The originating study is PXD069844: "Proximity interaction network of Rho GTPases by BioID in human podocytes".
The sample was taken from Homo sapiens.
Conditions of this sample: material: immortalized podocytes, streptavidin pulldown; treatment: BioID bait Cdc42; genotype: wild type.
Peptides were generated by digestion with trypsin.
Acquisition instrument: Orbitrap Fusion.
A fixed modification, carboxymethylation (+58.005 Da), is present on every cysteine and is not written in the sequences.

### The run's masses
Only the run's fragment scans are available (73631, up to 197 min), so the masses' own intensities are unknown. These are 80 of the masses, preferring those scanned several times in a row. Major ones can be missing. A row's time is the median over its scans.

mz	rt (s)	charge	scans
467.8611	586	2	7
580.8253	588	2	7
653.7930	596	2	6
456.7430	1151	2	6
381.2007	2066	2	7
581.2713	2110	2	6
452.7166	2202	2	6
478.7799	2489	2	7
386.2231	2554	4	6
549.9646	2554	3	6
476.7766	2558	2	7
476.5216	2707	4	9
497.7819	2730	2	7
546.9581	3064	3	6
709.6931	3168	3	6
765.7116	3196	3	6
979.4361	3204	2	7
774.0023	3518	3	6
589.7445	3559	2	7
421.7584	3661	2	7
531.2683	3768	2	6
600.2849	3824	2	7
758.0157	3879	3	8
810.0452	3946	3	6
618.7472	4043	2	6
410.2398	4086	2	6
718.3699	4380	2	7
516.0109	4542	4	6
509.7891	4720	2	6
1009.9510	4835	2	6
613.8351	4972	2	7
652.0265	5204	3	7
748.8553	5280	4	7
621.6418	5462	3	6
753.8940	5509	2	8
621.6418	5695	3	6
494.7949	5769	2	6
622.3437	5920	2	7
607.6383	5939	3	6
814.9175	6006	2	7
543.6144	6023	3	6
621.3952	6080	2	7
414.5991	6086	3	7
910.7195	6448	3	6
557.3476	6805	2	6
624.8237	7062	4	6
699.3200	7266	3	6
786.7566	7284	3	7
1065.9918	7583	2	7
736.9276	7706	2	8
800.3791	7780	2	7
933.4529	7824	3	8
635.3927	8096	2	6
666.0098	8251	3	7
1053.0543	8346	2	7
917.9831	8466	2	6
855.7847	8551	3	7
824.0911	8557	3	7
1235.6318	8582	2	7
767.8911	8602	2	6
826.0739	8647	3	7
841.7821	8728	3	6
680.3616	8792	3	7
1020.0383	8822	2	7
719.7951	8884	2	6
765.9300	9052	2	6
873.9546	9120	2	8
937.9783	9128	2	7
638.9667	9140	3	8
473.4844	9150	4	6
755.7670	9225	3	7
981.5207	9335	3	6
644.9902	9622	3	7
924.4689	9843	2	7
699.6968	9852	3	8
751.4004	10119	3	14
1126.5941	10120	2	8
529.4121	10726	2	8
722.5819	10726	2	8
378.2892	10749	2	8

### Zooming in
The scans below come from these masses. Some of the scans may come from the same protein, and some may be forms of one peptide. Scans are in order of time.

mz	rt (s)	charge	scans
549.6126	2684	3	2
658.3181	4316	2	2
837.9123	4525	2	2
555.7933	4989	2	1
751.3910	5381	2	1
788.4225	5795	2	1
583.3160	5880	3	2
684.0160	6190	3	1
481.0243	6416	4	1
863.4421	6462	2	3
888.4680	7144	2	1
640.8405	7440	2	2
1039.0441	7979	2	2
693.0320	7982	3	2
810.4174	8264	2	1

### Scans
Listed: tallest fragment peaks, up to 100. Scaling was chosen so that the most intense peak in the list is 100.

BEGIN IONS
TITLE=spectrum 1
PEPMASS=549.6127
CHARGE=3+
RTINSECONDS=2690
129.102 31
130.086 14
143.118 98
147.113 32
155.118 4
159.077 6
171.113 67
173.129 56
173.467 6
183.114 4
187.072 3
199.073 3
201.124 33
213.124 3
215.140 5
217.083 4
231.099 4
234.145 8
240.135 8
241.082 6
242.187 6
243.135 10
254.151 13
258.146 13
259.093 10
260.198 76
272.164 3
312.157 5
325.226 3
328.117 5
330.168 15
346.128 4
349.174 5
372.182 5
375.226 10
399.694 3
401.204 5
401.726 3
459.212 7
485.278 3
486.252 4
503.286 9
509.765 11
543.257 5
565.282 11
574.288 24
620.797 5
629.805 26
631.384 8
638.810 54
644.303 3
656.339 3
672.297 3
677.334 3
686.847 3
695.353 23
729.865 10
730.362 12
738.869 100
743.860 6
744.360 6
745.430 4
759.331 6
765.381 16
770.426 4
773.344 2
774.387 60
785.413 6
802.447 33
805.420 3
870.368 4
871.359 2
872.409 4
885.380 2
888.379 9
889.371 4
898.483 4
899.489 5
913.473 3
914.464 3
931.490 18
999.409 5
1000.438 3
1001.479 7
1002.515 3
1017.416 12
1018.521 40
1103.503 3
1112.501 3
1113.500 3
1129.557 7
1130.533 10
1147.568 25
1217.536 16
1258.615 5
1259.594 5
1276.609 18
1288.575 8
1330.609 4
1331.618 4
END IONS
Putative peptide: VASLEESEGNKQDLK (confident)
Source protein: Cytoskeleton-associated protein 4 (CKAP4, Q07065)
Ion assignments: 129.102 -> y1-H2O+ | 130.086 -> y1-NH3+ | 143.118 -> a2+ | 147.113 -> y1+ | 159.077 -> internal-AS | 171.113 -> b2+ | 173.129 -> internal-SL-CO | 183.114 -> internal-SL-H2O | 187.072 -> internal-EG | 199.073 -> internal-ES-H2O | 201.124 -> internal-SL | 215.140 -> internal-LE-CO | 217.083 -> internal-ES | 231.099 -> internal-EE-CO | 240.135 -> b3-H2O+ | 241.082 -> internal-EE-H2O | 242.187 -> y2-H2O+ | 243.135 -> internal-LE | 254.151 -> internal-ASL-H2O | 258.146 -> b3+ | 259.093 -> internal-EE | 260.198 -> y2+ | 272.164 -> internal-ASL | 312.157 -> internal-SLE-H2O | 328.117 -> internal-EES-H2O | 330.168 -> internal-SLE | 346.128 -> internal-EES | 372.182 -> internal-LEE | 375.226 -> y3+ | 401.204 -> internal-ASLE | 401.726 -> y7++ | 459.212 -> internal-SLEE | 485.278 -> y4-H2O+ | 503.286 -> y4+ | 509.765 -> y9++ | 565.282 -> y10-H2O++ | 574.288 -> y10++ | 629.805 -> y11-H2O++ | 631.384 -> y5+ | 638.810 -> y11++ | 695.353 -> y12++ | 729.865 -> y13-H2O++ | 730.362 -> y13-NH3++ | 738.869 -> y13++ | 745.430 -> y6+ | 765.381 -> y14-H2O++ | 774.387 -> y14++ | 785.413 -> y7-NH3+ | 802.447 -> y7+ | 913.473 -> y8-H2O+ | 914.464 -> y8-NH3+ | 931.490 -> y8+ | 1018.521 -> y9+ | 1129.557 -> y10-H2O+ | 1130.533 -> y10-NH3+ | 1147.568 -> y10+ | 1259.594 -> y11-NH3+ | 1276.609 -> y11+

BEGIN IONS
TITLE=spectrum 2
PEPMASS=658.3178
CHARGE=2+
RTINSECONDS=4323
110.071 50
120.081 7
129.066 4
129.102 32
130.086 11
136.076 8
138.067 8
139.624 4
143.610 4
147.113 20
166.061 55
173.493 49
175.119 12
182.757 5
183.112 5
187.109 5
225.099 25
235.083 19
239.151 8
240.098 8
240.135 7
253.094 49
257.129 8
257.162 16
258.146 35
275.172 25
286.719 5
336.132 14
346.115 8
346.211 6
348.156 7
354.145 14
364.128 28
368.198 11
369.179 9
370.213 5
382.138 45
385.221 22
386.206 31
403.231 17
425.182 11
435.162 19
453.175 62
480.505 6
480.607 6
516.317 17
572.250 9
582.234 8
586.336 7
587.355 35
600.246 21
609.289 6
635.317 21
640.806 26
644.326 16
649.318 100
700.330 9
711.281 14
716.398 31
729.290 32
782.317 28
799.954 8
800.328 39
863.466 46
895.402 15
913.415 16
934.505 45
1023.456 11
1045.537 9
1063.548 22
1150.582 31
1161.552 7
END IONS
Putative peptide: (+27.99)-HSEAFEALQQK (fairly confident)
Source protein: Cytoskeleton-associated protein 4 (CKAP4, Q07065)
Ion assignments: 110.071 -> H immonium | 120.081 -> F immonium | 129.102 -> y1-H2O+ | 130.086 -> y1-NH3+ | 138.067 -> a1+ | 147.113 -> y1+ | 166.061 -> b1+ | 225.099 -> a2+ | 235.083 -> b2-H2O+ | 253.094 -> b2+ | 257.162 -> y2-H2O+ | 258.146 -> y2-NH3+ | 275.172 -> y2+ | 348.156 -> internal-EAF | 354.145 -> a3+ | 364.128 -> b3-H2O+ | 370.213 -> internal-LQQ | 382.138 -> b3+ | 385.221 -> y3-H2O+ | 386.206 -> y3-NH3+ | 403.231 -> y3+ | 425.182 -> a4+ | 435.162 -> b4-H2O+ | 453.175 -> b4+ | 516.317 -> y4+ | 572.250 -> a5+ | 582.234 -> b5-H2O+ | 587.355 -> y5+ | 600.246 -> b5+ | 649.318 -> precursor-H2O++ | 711.281 -> b6-H2O+ | 716.398 -> y6+ | 729.290 -> b6+ | 782.317 -> b7-H2O+ | 800.328 -> b7+ | 863.466 -> y7+ | 895.402 -> b8-H2O+ | 913.415 -> b8+ | 934.505 -> y8+ | 1023.456 -> b9-H2O+ | 1045.537 -> y9-H2O+ | 1063.548 -> y9+ | 1150.582 -> y10+

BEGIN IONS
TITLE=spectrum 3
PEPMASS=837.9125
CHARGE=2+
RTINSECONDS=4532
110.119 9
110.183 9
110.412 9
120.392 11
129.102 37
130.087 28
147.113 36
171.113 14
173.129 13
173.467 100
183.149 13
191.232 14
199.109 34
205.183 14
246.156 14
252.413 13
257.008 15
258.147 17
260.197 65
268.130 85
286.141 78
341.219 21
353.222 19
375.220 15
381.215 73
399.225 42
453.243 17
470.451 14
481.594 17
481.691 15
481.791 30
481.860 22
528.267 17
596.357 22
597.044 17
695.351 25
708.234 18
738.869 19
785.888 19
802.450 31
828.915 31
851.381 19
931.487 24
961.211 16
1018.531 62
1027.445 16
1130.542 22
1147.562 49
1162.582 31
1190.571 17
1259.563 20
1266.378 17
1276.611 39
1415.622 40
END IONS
Compared with scan 1, this peptide measures about 27.99 Da heavier. The peaks in common include scan 1's y3+, y7+, y8+, y9+, y10+, y11+, y12++ and y13++. Moved by the same mass: scan 1's b2+ to 199.109, b3+ to 286.141.
Putative peptide: (+27.99)-VASLEESEGNKQDLK (fairly confident)
Source protein: Cytoskeleton-associated protein 4 (CKAP4, Q07065)
Ion assignments: 129.102 -> y1-H2O+ | 130.087 -> y1-NH3+ | 147.113 -> y1+ | 171.113 -> a2+ | 199.109 -> b2+ | 258.147 -> a3+ | 260.197 -> y2+ | 268.130 -> b3-H2O+ | 286.141 -> b3+ | 375.220 -> y3+ | 381.215 -> b4-H2O+ | 399.225 -> b4+ | 528.267 -> b5+ | 695.351 -> y12++ | 738.869 -> y13++ | 802.450 -> y7+ | 828.915 -> precursor-H2O++ | 931.487 -> y8+ | 1018.531 -> y9+ | 1130.542 -> y10-NH3+ | 1147.562 -> y10+ | 1259.563 -> y11-NH3+ | 1276.611 -> y11+ | 1415.622 -> b13+

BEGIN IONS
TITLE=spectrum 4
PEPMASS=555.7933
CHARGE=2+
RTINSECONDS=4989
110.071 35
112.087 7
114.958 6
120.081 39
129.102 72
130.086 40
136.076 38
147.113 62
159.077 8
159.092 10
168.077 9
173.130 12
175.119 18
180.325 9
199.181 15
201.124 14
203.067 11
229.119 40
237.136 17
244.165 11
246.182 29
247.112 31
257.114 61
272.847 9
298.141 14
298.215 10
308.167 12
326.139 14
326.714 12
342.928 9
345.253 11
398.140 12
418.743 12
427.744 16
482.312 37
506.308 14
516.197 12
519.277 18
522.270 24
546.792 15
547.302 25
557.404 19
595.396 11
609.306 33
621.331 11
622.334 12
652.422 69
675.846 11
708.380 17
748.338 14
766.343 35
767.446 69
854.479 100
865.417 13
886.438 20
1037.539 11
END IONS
Putative peptide: (+27.99)-DLSDGIHVVK (fairly confident)
Source protein: Cytoskeleton-associated protein 4 (CKAP4, Q07065)
Ion assignments: 110.071 -> H immonium | 129.102 -> y1-H2O+ | 130.086 -> y1-NH3+ | 147.113 -> y1+ | 173.130 -> internal-LS-CO | 201.124 -> internal-LS | 203.067 -> internal-SD | 229.119 -> a2+ | 237.136 -> internal-HV | 246.182 -> y2+ | 257.114 -> b2+ | 326.139 -> b3-H2O+ | 326.714 -> y6++ | 345.253 -> y3+ | 418.743 -> y8-H2O++ | 427.744 -> y8++ | 482.312 -> y4+ | 516.197 -> b5+ | 546.792 -> precursor-H2O++ | 595.396 -> y5+ | 652.422 -> y6+ | 748.338 -> b7-H2O+ | 766.343 -> b7+ | 767.446 -> y7+ | 854.479 -> y8+ | 865.417 -> b8+

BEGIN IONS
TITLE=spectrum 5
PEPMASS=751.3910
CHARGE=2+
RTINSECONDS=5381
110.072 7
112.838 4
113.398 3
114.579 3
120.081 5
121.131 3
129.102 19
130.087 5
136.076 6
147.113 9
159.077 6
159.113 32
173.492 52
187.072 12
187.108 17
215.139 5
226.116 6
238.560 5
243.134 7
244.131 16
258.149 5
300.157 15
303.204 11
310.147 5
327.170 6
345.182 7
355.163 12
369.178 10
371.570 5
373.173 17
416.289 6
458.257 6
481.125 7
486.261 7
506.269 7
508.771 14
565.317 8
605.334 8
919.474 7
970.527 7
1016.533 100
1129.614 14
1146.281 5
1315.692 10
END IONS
Putative peptide: SVGELPS(+27.99)TVESLQK (doubtful); or SVGELPSTVES(+27.99)LQK (doubtful); or SVGELPST(+27.99)VESLQK (doubtful)
The fragments leave the site open.
Source protein: Cytoskeleton-associated protein 4 (CKAP4, Q07065), if the peptide is right
Ion assignments, taking the likeliest candidate: 129.102 -> y1-H2O+ | 130.087 -> y1-NH3+ | 147.113 -> y1+ | 159.077 -> internal-GE-CO | 159.113 -> a2+ | 187.072 -> internal-GE | 187.108 -> b2+ | 215.139 -> internal-EL-CO | 226.116 -> b3-H2O+ | 243.134 -> internal-EL | 244.131 -> b3+ | 258.149 -> y2-NH3+ | 300.157 -> internal-GEL | 355.163 -> b4-H2O+ | 373.173 -> b4+ | 458.257 -> y4-NH3+ | 486.261 -> b5+ | 508.771 -> y9++ | 565.317 -> y10++ | 919.474 -> y8+ | 1016.533 -> y9+ | 1129.614 -> y10+ | 1315.692 -> y12+

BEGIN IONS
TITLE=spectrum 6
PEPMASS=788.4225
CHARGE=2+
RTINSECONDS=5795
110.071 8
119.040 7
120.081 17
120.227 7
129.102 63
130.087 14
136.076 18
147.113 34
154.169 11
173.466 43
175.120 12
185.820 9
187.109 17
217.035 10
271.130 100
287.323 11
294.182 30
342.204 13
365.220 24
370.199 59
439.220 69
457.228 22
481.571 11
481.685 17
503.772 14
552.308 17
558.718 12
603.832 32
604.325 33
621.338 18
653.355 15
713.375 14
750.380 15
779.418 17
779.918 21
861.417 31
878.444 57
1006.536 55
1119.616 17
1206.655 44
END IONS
Putative peptide: (+27.99)-ELVSLKQEQQAFK (fairly confident)
Source protein: Cytoskeleton-associated protein 4 (CKAP4, Q07065)
Ion assignments: 120.081 -> F immonium | 129.102 -> y1-H2O+ | 130.087 -> y1-NH3+ | 147.113 -> y1+ | 187.109 -> internal-VS | 271.130 -> b2+ | 294.182 -> y2+ | 342.204 -> a3+ | 365.220 -> y3+ | 370.199 -> b3+ | 439.220 -> b4-H2O+ | 457.228 -> b4+ | 503.772 -> y8++ | 552.308 -> b5-H2O+ | 603.832 -> y10++ | 621.338 -> y5+ | 750.380 -> y6+ | 779.418 -> precursor-H2O++ | 779.918 -> precursor-NH3++ | 861.417 -> y7-NH3+ | 878.444 -> y7+ | 1006.536 -> y8+ | 1119.616 -> y9+ | 1206.655 -> y10+

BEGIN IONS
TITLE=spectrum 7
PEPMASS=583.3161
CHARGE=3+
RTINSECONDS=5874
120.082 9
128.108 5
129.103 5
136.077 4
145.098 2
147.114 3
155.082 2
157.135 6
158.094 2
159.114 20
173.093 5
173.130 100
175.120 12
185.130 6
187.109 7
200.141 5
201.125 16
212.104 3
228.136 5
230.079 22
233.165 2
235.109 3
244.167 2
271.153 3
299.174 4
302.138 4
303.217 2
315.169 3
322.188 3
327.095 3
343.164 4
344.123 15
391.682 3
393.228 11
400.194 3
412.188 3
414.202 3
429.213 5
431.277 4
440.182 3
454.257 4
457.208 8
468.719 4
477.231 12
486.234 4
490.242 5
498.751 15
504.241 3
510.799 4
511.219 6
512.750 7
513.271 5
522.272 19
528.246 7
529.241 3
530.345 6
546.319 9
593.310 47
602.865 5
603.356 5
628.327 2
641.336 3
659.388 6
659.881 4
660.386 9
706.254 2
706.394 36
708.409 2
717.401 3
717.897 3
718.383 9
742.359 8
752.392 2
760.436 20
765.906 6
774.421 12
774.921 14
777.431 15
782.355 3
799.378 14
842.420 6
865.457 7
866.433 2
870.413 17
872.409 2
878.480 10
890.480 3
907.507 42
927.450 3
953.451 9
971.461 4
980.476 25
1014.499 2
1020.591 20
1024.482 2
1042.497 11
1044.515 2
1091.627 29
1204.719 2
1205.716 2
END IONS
Putative peptide: SINDNIAIFTEVQKR (confident)
Source protein: Cytoskeleton-associated protein 4 (CKAP4, Q07065)
Ion assignments: 120.082 -> F immonium | 158.094 -> y1-NH3+ | 173.130 -> a2+ | 175.120 -> y1+ | 201.125 -> b2+ | 299.174 -> internal-NIA | 303.217 -> y2+ | 315.169 -> b3+ | 343.164 -> internal-IND | 344.123 -> internal-NDN | 412.188 -> b4-H2O+ | 414.202 -> internal-DNIA | 431.277 -> y3+ | 454.257 -> y7++ | 457.208 -> internal-INDN | 510.799 -> y8++ | 530.345 -> y4+ | 546.319 -> y9++ | 602.865 -> y10++ | 659.388 -> y5+ | 659.881 -> y11++ | 717.401 -> y12++ | 717.897 -> y12++ iso1 | 760.436 -> y6+ | 765.906 -> y13-NH3++ | 774.421 -> y13++ | 774.921 -> y13++ iso1 | 890.480 -> y7-NH3+ | 907.507 -> y7+ | 1020.591 -> y8+ | 1091.627 -> y9+ | 1204.719 -> y10+ | 1205.716 -> y10+ iso1

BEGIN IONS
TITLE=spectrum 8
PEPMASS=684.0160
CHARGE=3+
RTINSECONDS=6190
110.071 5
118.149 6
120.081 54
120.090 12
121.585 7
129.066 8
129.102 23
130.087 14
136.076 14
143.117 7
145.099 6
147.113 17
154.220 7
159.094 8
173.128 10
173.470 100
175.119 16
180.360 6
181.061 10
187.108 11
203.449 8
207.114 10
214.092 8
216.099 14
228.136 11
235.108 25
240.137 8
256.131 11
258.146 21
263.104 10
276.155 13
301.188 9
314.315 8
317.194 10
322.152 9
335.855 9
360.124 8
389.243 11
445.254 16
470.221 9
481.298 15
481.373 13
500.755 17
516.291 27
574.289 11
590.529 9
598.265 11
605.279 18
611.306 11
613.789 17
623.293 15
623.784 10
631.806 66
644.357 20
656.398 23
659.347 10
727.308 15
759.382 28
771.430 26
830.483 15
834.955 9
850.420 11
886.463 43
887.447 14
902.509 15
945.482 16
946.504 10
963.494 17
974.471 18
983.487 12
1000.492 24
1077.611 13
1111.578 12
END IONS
Putative peptide: (+27.99)-VQEQVHTLLSQDQAQAAR (fairly confident)
Source protein: Cytoskeleton-associated protein 4 (CKAP4, Q07065)
Ion assignments: 110.071 -> H immonium | 175.119 -> y1+ | 228.136 -> a2+ | 256.131 -> b2+ | 317.194 -> y3+ | 445.254 -> y4+ | 516.291 -> y5+ | 644.357 -> y6+ | 759.382 -> y7+ | 850.420 -> b7+ | 887.447 -> y8+ | 945.482 -> b8-H2O+ | 963.494 -> b8+ | 974.471 -> y9+

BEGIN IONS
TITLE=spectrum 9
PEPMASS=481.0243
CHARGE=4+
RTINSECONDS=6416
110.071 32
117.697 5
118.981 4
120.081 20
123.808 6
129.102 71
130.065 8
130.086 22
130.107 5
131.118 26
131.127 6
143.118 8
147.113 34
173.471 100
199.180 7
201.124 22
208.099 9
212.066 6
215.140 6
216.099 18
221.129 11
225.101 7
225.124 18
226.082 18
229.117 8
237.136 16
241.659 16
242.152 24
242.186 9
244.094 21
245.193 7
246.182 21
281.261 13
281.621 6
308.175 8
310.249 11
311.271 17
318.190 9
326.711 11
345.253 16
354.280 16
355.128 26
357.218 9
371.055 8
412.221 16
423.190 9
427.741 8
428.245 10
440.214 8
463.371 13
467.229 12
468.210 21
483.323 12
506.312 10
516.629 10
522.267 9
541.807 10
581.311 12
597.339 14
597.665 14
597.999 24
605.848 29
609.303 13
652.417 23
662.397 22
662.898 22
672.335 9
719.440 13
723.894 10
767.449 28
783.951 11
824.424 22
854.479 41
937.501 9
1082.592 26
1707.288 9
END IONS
Against scan 4, this peptide measures about 810.50 Da heavier. Shared peaks include scan 4's y1+, y2+, y3+, y6+, y6++, y7+, y8+ and y8++.
Putative peptide: LQNEILKDLSDGIHVVK (confident)
Source protein: Cytoskeleton-associated protein 4 (CKAP4, Q07065)
Ion assignments: 110.071 -> H immonium | 129.102 -> y1-H2O+ | 130.086 -> y1-NH3+ | 130.107 -> y1-H2O+ iso1 | 147.113 -> y1+ | 225.124 -> b2-NH3+ | 241.659 -> y4++ | 242.152 -> b2+ | 246.182 -> y2+ | 308.175 -> internal-GIH | 326.711 -> y6++ | 345.253 -> y3+ | 357.218 -> internal-LKD | 427.741 -> y8++ | 467.229 -> b4-H2O+ | 468.210 -> b4-NH3+ | 541.807 -> y10++ | 597.339 -> y11-NH3++ | 605.848 -> y11++ | 652.417 -> y6+ | 662.397 -> y12++ | 662.898 -> y12++ iso1 | 767.449 -> y7+ | 854.479 -> y8+ | 937.501 -> b8-NH3+ | 1082.592 -> y10+

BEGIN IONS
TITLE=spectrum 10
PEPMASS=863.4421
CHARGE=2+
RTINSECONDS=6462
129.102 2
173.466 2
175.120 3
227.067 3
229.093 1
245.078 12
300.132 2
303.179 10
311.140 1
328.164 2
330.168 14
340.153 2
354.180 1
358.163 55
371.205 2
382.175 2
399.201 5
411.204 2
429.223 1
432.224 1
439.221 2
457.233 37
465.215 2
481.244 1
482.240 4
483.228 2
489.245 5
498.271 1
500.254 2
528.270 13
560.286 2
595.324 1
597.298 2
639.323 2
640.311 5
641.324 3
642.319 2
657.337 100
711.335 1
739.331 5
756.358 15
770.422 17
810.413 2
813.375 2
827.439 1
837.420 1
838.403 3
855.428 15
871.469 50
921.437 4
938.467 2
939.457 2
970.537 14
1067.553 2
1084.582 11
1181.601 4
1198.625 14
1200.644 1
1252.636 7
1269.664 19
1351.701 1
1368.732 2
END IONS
Putative peptide: EDLVGPEVGASPQSGRK (tentative)
Source protein: Ras-specific guanine nucleotide-releasing factor RalGPS2 (RALGPS2, Q86X27), if the peptide is right
Ion assignments: 129.102 -> y1-H2O+ | 227.067 -> b2-H2O+ | 245.078 -> b2+ | 330.168 -> a3+ | 340.153 -> b3-H2O+ | 358.163 -> b3+ | 429.223 -> internal-QSGR | 439.221 -> b4-H2O+ | 457.233 -> b4+ | 1252.636 -> y13-NH3+ | 1269.664 -> y13+ | 1351.701 -> y14-NH3+ | 1368.732 -> y14+

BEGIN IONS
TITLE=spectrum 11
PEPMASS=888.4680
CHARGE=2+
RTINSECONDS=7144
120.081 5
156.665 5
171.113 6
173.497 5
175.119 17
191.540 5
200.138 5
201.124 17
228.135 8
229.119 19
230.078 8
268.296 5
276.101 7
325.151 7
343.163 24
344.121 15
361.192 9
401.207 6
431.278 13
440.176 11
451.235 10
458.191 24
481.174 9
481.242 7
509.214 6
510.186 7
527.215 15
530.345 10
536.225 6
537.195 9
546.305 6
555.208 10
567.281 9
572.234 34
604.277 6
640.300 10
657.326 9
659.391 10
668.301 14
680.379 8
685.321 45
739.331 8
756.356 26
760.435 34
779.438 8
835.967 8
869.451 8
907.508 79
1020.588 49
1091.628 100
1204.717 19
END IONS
Compared with scan 7, the neutral mass is about 27.99 Da heavier. Shared peaks include that scan's y3+, y4+, y5+, y6+, y7+, y8+, y9+ and y10+. Shifted by that mass: scan 7's b2+ to 229.119, b3+ to 343.163.
Putative peptide: (+27.99)-SINDNIAIFTEVQKR (tentative); or S(+27.99)INDNIAIFTEVQKR (doubtful)
The fragments leave the site open.
Source protein: Cytoskeleton-associated protein 4 (CKAP4, Q07065)
Ion assignments, taking the likeliest candidate: 120.081 -> F immonium | 175.119 -> y1+ | 201.124 -> a2+ | 228.135 -> internal-IN | 229.119 -> b2+ | 230.078 -> internal-ND | 325.151 -> b3-H2O+ | 343.163 -> b3+ | 344.121 -> internal-NDN | 431.278 -> y3+ | 440.176 -> b4-H2O+ | 458.191 -> b4+ | 530.345 -> y4+ | 555.208 -> b5-NH3+ | 572.234 -> b5+ | 657.326 -> a6+ | 659.391 -> y5+ | 668.301 -> b6-NH3+ | 685.321 -> b6+ | 739.331 -> b7-NH3+ | 756.356 -> b7+ | 760.435 -> y6+ | 869.451 -> b8+ | 907.508 -> y7+ | 1020.588 -> y8+ | 1091.628 -> y9+ | 1204.717 -> y10+

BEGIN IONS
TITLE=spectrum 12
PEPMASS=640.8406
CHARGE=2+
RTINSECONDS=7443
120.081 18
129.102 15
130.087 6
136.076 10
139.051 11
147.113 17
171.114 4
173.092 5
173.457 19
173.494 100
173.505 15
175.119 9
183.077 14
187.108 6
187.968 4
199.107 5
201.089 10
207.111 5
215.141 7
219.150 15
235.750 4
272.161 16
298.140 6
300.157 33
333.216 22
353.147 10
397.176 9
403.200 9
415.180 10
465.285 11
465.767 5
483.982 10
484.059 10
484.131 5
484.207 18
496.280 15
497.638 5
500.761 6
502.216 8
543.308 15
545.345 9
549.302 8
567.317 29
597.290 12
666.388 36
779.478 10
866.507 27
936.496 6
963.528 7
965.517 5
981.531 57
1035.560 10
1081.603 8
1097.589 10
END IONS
Putative peptide: (+27.99)-TAVDSLVAYSVK (fairly confident)
Source protein: Cytoskeleton-associated protein 4 (CKAP4, Q07065)
Ion assignments: 129.102 -> y1-H2O+ | 130.087 -> y1-NH3+ | 136.076 -> Y immonium | 147.113 -> y1+ | 171.114 -> internal-AV | 173.092 -> a2+ | 183.077 -> b2-H2O+ | 187.108 -> internal-SV | 201.089 -> b2+ | 272.161 -> a3+ | 300.157 -> b3+ | 333.216 -> y3+ | 397.176 -> b4-H2O+ | 415.180 -> b4+ | 484.207 -> b5-H2O+ | 496.280 -> y4+ | 502.216 -> b5+ | 549.302 -> y5-H2O+ | 567.317 -> y5+ | 597.290 -> b6-H2O+ | 666.388 -> y6+ | 779.478 -> y7+ | 866.507 -> y8+ | 963.528 -> y9-H2O+ | 981.531 -> y9+

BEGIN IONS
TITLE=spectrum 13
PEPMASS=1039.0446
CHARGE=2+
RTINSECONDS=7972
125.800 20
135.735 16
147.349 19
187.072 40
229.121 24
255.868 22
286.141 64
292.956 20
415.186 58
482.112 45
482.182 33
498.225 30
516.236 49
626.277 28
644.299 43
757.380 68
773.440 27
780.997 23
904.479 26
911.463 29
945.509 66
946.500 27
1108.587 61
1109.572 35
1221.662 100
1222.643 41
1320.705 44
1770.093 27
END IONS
Putative peptide: (+27.99)-SLGETQLVLYGDVEELKR (fairly confident)
Source protein: Cytoskeleton-associated protein 4 (CKAP4, Q07065)
Ion assignments: 187.072 -> internal-GE | 229.121 -> b2+ | 286.141 -> b3+ | 415.186 -> b4+ | 498.225 -> b5-H2O+ | 516.236 -> b5+ | 626.277 -> b6-H2O+ | 644.299 -> b6+ | 757.380 -> b7+ | 945.509 -> y8+ | 1108.587 -> y9+ | 1221.662 -> y10+

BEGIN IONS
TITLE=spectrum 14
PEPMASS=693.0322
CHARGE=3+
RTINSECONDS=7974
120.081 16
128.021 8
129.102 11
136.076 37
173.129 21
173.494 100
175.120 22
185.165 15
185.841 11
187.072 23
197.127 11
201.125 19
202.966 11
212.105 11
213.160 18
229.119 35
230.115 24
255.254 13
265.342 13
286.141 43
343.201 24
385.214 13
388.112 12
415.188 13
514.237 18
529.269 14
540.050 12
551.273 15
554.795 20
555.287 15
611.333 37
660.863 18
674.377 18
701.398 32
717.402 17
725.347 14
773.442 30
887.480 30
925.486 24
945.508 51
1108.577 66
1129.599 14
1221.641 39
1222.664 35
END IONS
The same neutral mass as scan 13, at another charge and at about the same time. Shared peaks include scan 13's b2+, b3+, b4+, y8+, y9+ and y10+.
Putative peptide: (+27.99)-SLGETQLVLYGDVEELKR (leaning); or S(+27.99)LGETQLVLYGDVEELKR (doubtful)
The fragments leave the site open.
Source protein: Cytoskeleton-associated protein 4 (CKAP4, Q07065)
Ion assignments, taking the likeliest candidate: 136.076 -> Y immonium | 175.120 -> y1+ | 185.165 -> internal-LV-CO | 187.072 -> internal-GE | 201.125 -> a2+ | 212.105 -> internal-TQ-H2O | 213.160 -> internal-LV | 229.119 -> b2+ | 230.115 -> internal-TQ | 286.141 -> b3+ | 343.201 -> internal-TQL | 415.188 -> b4+ | 554.795 -> y9++ | 611.333 -> y10++ | 660.863 -> y11++ | 674.377 -> y5+ | 717.402 -> y12++ | 773.442 -> y6+ | 887.480 -> y15-H2O++ | 945.508 -> y8+ | 1108.577 -> y9+ | 1221.641 -> y10+

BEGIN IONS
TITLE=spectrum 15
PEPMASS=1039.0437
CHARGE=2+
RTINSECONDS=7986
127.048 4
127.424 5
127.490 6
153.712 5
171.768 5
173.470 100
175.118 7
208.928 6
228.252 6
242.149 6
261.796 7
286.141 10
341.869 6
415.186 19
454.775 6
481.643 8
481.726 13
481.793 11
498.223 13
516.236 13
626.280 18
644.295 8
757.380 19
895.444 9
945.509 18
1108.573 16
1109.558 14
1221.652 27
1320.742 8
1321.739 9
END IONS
The same precursor as scan 13 and at about the same time. The peaks in common include that scan's b3+, b4+, b5+, b6+, b7+, y8+, y9+ and y10+.
Putative peptide: (+27.99)-SLGETQLVLYGDVEELKR (fairly confident)
Source protein: Cytoskeleton-associated protein 4 (CKAP4, Q07065)
Ion assignments: 175.118 -> y1+ | 286.141 -> b3+ | 415.186 -> b4+ | 498.223 -> b5-H2O+ | 516.236 -> b5+ | 626.280 -> b6-H2O+ | 644.295 -> b6+ | 757.380 -> b7+ | 945.509 -> y8+ | 1108.573 -> y9+ | 1221.652 -> y10+

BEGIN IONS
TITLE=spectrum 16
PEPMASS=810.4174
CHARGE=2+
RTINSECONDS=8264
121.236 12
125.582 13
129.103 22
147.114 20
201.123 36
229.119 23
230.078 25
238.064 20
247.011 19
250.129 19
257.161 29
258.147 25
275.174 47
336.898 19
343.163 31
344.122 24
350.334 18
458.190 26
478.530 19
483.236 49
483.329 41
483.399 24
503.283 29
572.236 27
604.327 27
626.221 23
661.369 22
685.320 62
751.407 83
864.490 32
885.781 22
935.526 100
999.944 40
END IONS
Putative peptide: (+27.99)-SINDNIAIFTEVQK (fairly confident)
Source protein: Cytoskeleton-associated protein 4 (CKAP4, Q07065)
Ion assignments: 129.103 -> y1-H2O+ | 147.114 -> y1+ | 201.123 -> a2+ | 229.119 -> b2+ | 230.078 -> internal-ND | 257.161 -> y2-H2O+ | 258.147 -> y2-NH3+ | 275.174 -> y2+ | 343.163 -> b3+ | 344.122 -> internal-NDN | 458.190 -> b4+ | 503.283 -> y4+ | 572.236 -> b5+ | 604.327 -> y5+ | 685.320 -> b6+ | 751.407 -> y6+ | 864.490 -> y7+ | 935.526 -> y8+

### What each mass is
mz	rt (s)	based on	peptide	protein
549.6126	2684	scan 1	VASLEESEGNKQDLK	CKAP4
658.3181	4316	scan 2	(+27.99)-HSEAFEALQQK	CKAP4
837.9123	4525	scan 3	(+27.99)-VASLEESEGNKQDLK	CKAP4
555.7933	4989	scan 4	(+27.99)-DLSDGIHVVK	CKAP4
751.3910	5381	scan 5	SVGELPS(+27.99)TVESLQK (only a guess)	CKAP4, if the peptide is right
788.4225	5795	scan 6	(+27.99)-ELVSLKQEQQAFK	CKAP4
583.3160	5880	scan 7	SINDNIAIFTEVQKR	CKAP4
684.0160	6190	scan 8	(+27.99)-VQEQVHTLLSQDQAQAAR	CKAP4
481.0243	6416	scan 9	LQNEILKDLSDGIHVVK	CKAP4
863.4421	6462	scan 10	EDLVGPEVGASPQSGRK (uncertain)	RALGPS2, if the peptide is right
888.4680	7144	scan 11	(+27.99)-SINDNIAIFTEVQKR (site uncertain)	CKAP4
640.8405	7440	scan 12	(+27.99)-TAVDSLVAYSVK	CKAP4
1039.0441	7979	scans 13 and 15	(+27.99)-SLGETQLVLYGDVEELKR	CKAP4
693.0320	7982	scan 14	(+27.99)-SLGETQLVLYGDVEELKR (site uncertain)	CKAP4
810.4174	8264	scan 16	(+27.99)-SINDNIAIFTEVQK	CKAP4

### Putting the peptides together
- Scans 1, 2, 3, 4, 6, 7, 8, 9, 11, 12, 13, 14, 15 and 16: 10 peptides of Cytoskeleton-associated protein 4 (CKAP4, Q07065). These scans cover residues 207-223, 247-261, 273-287, 327-339, 395-405, 474-491, 506-523 and 555-566 of its 602 residues. Scan 5 may belong here too.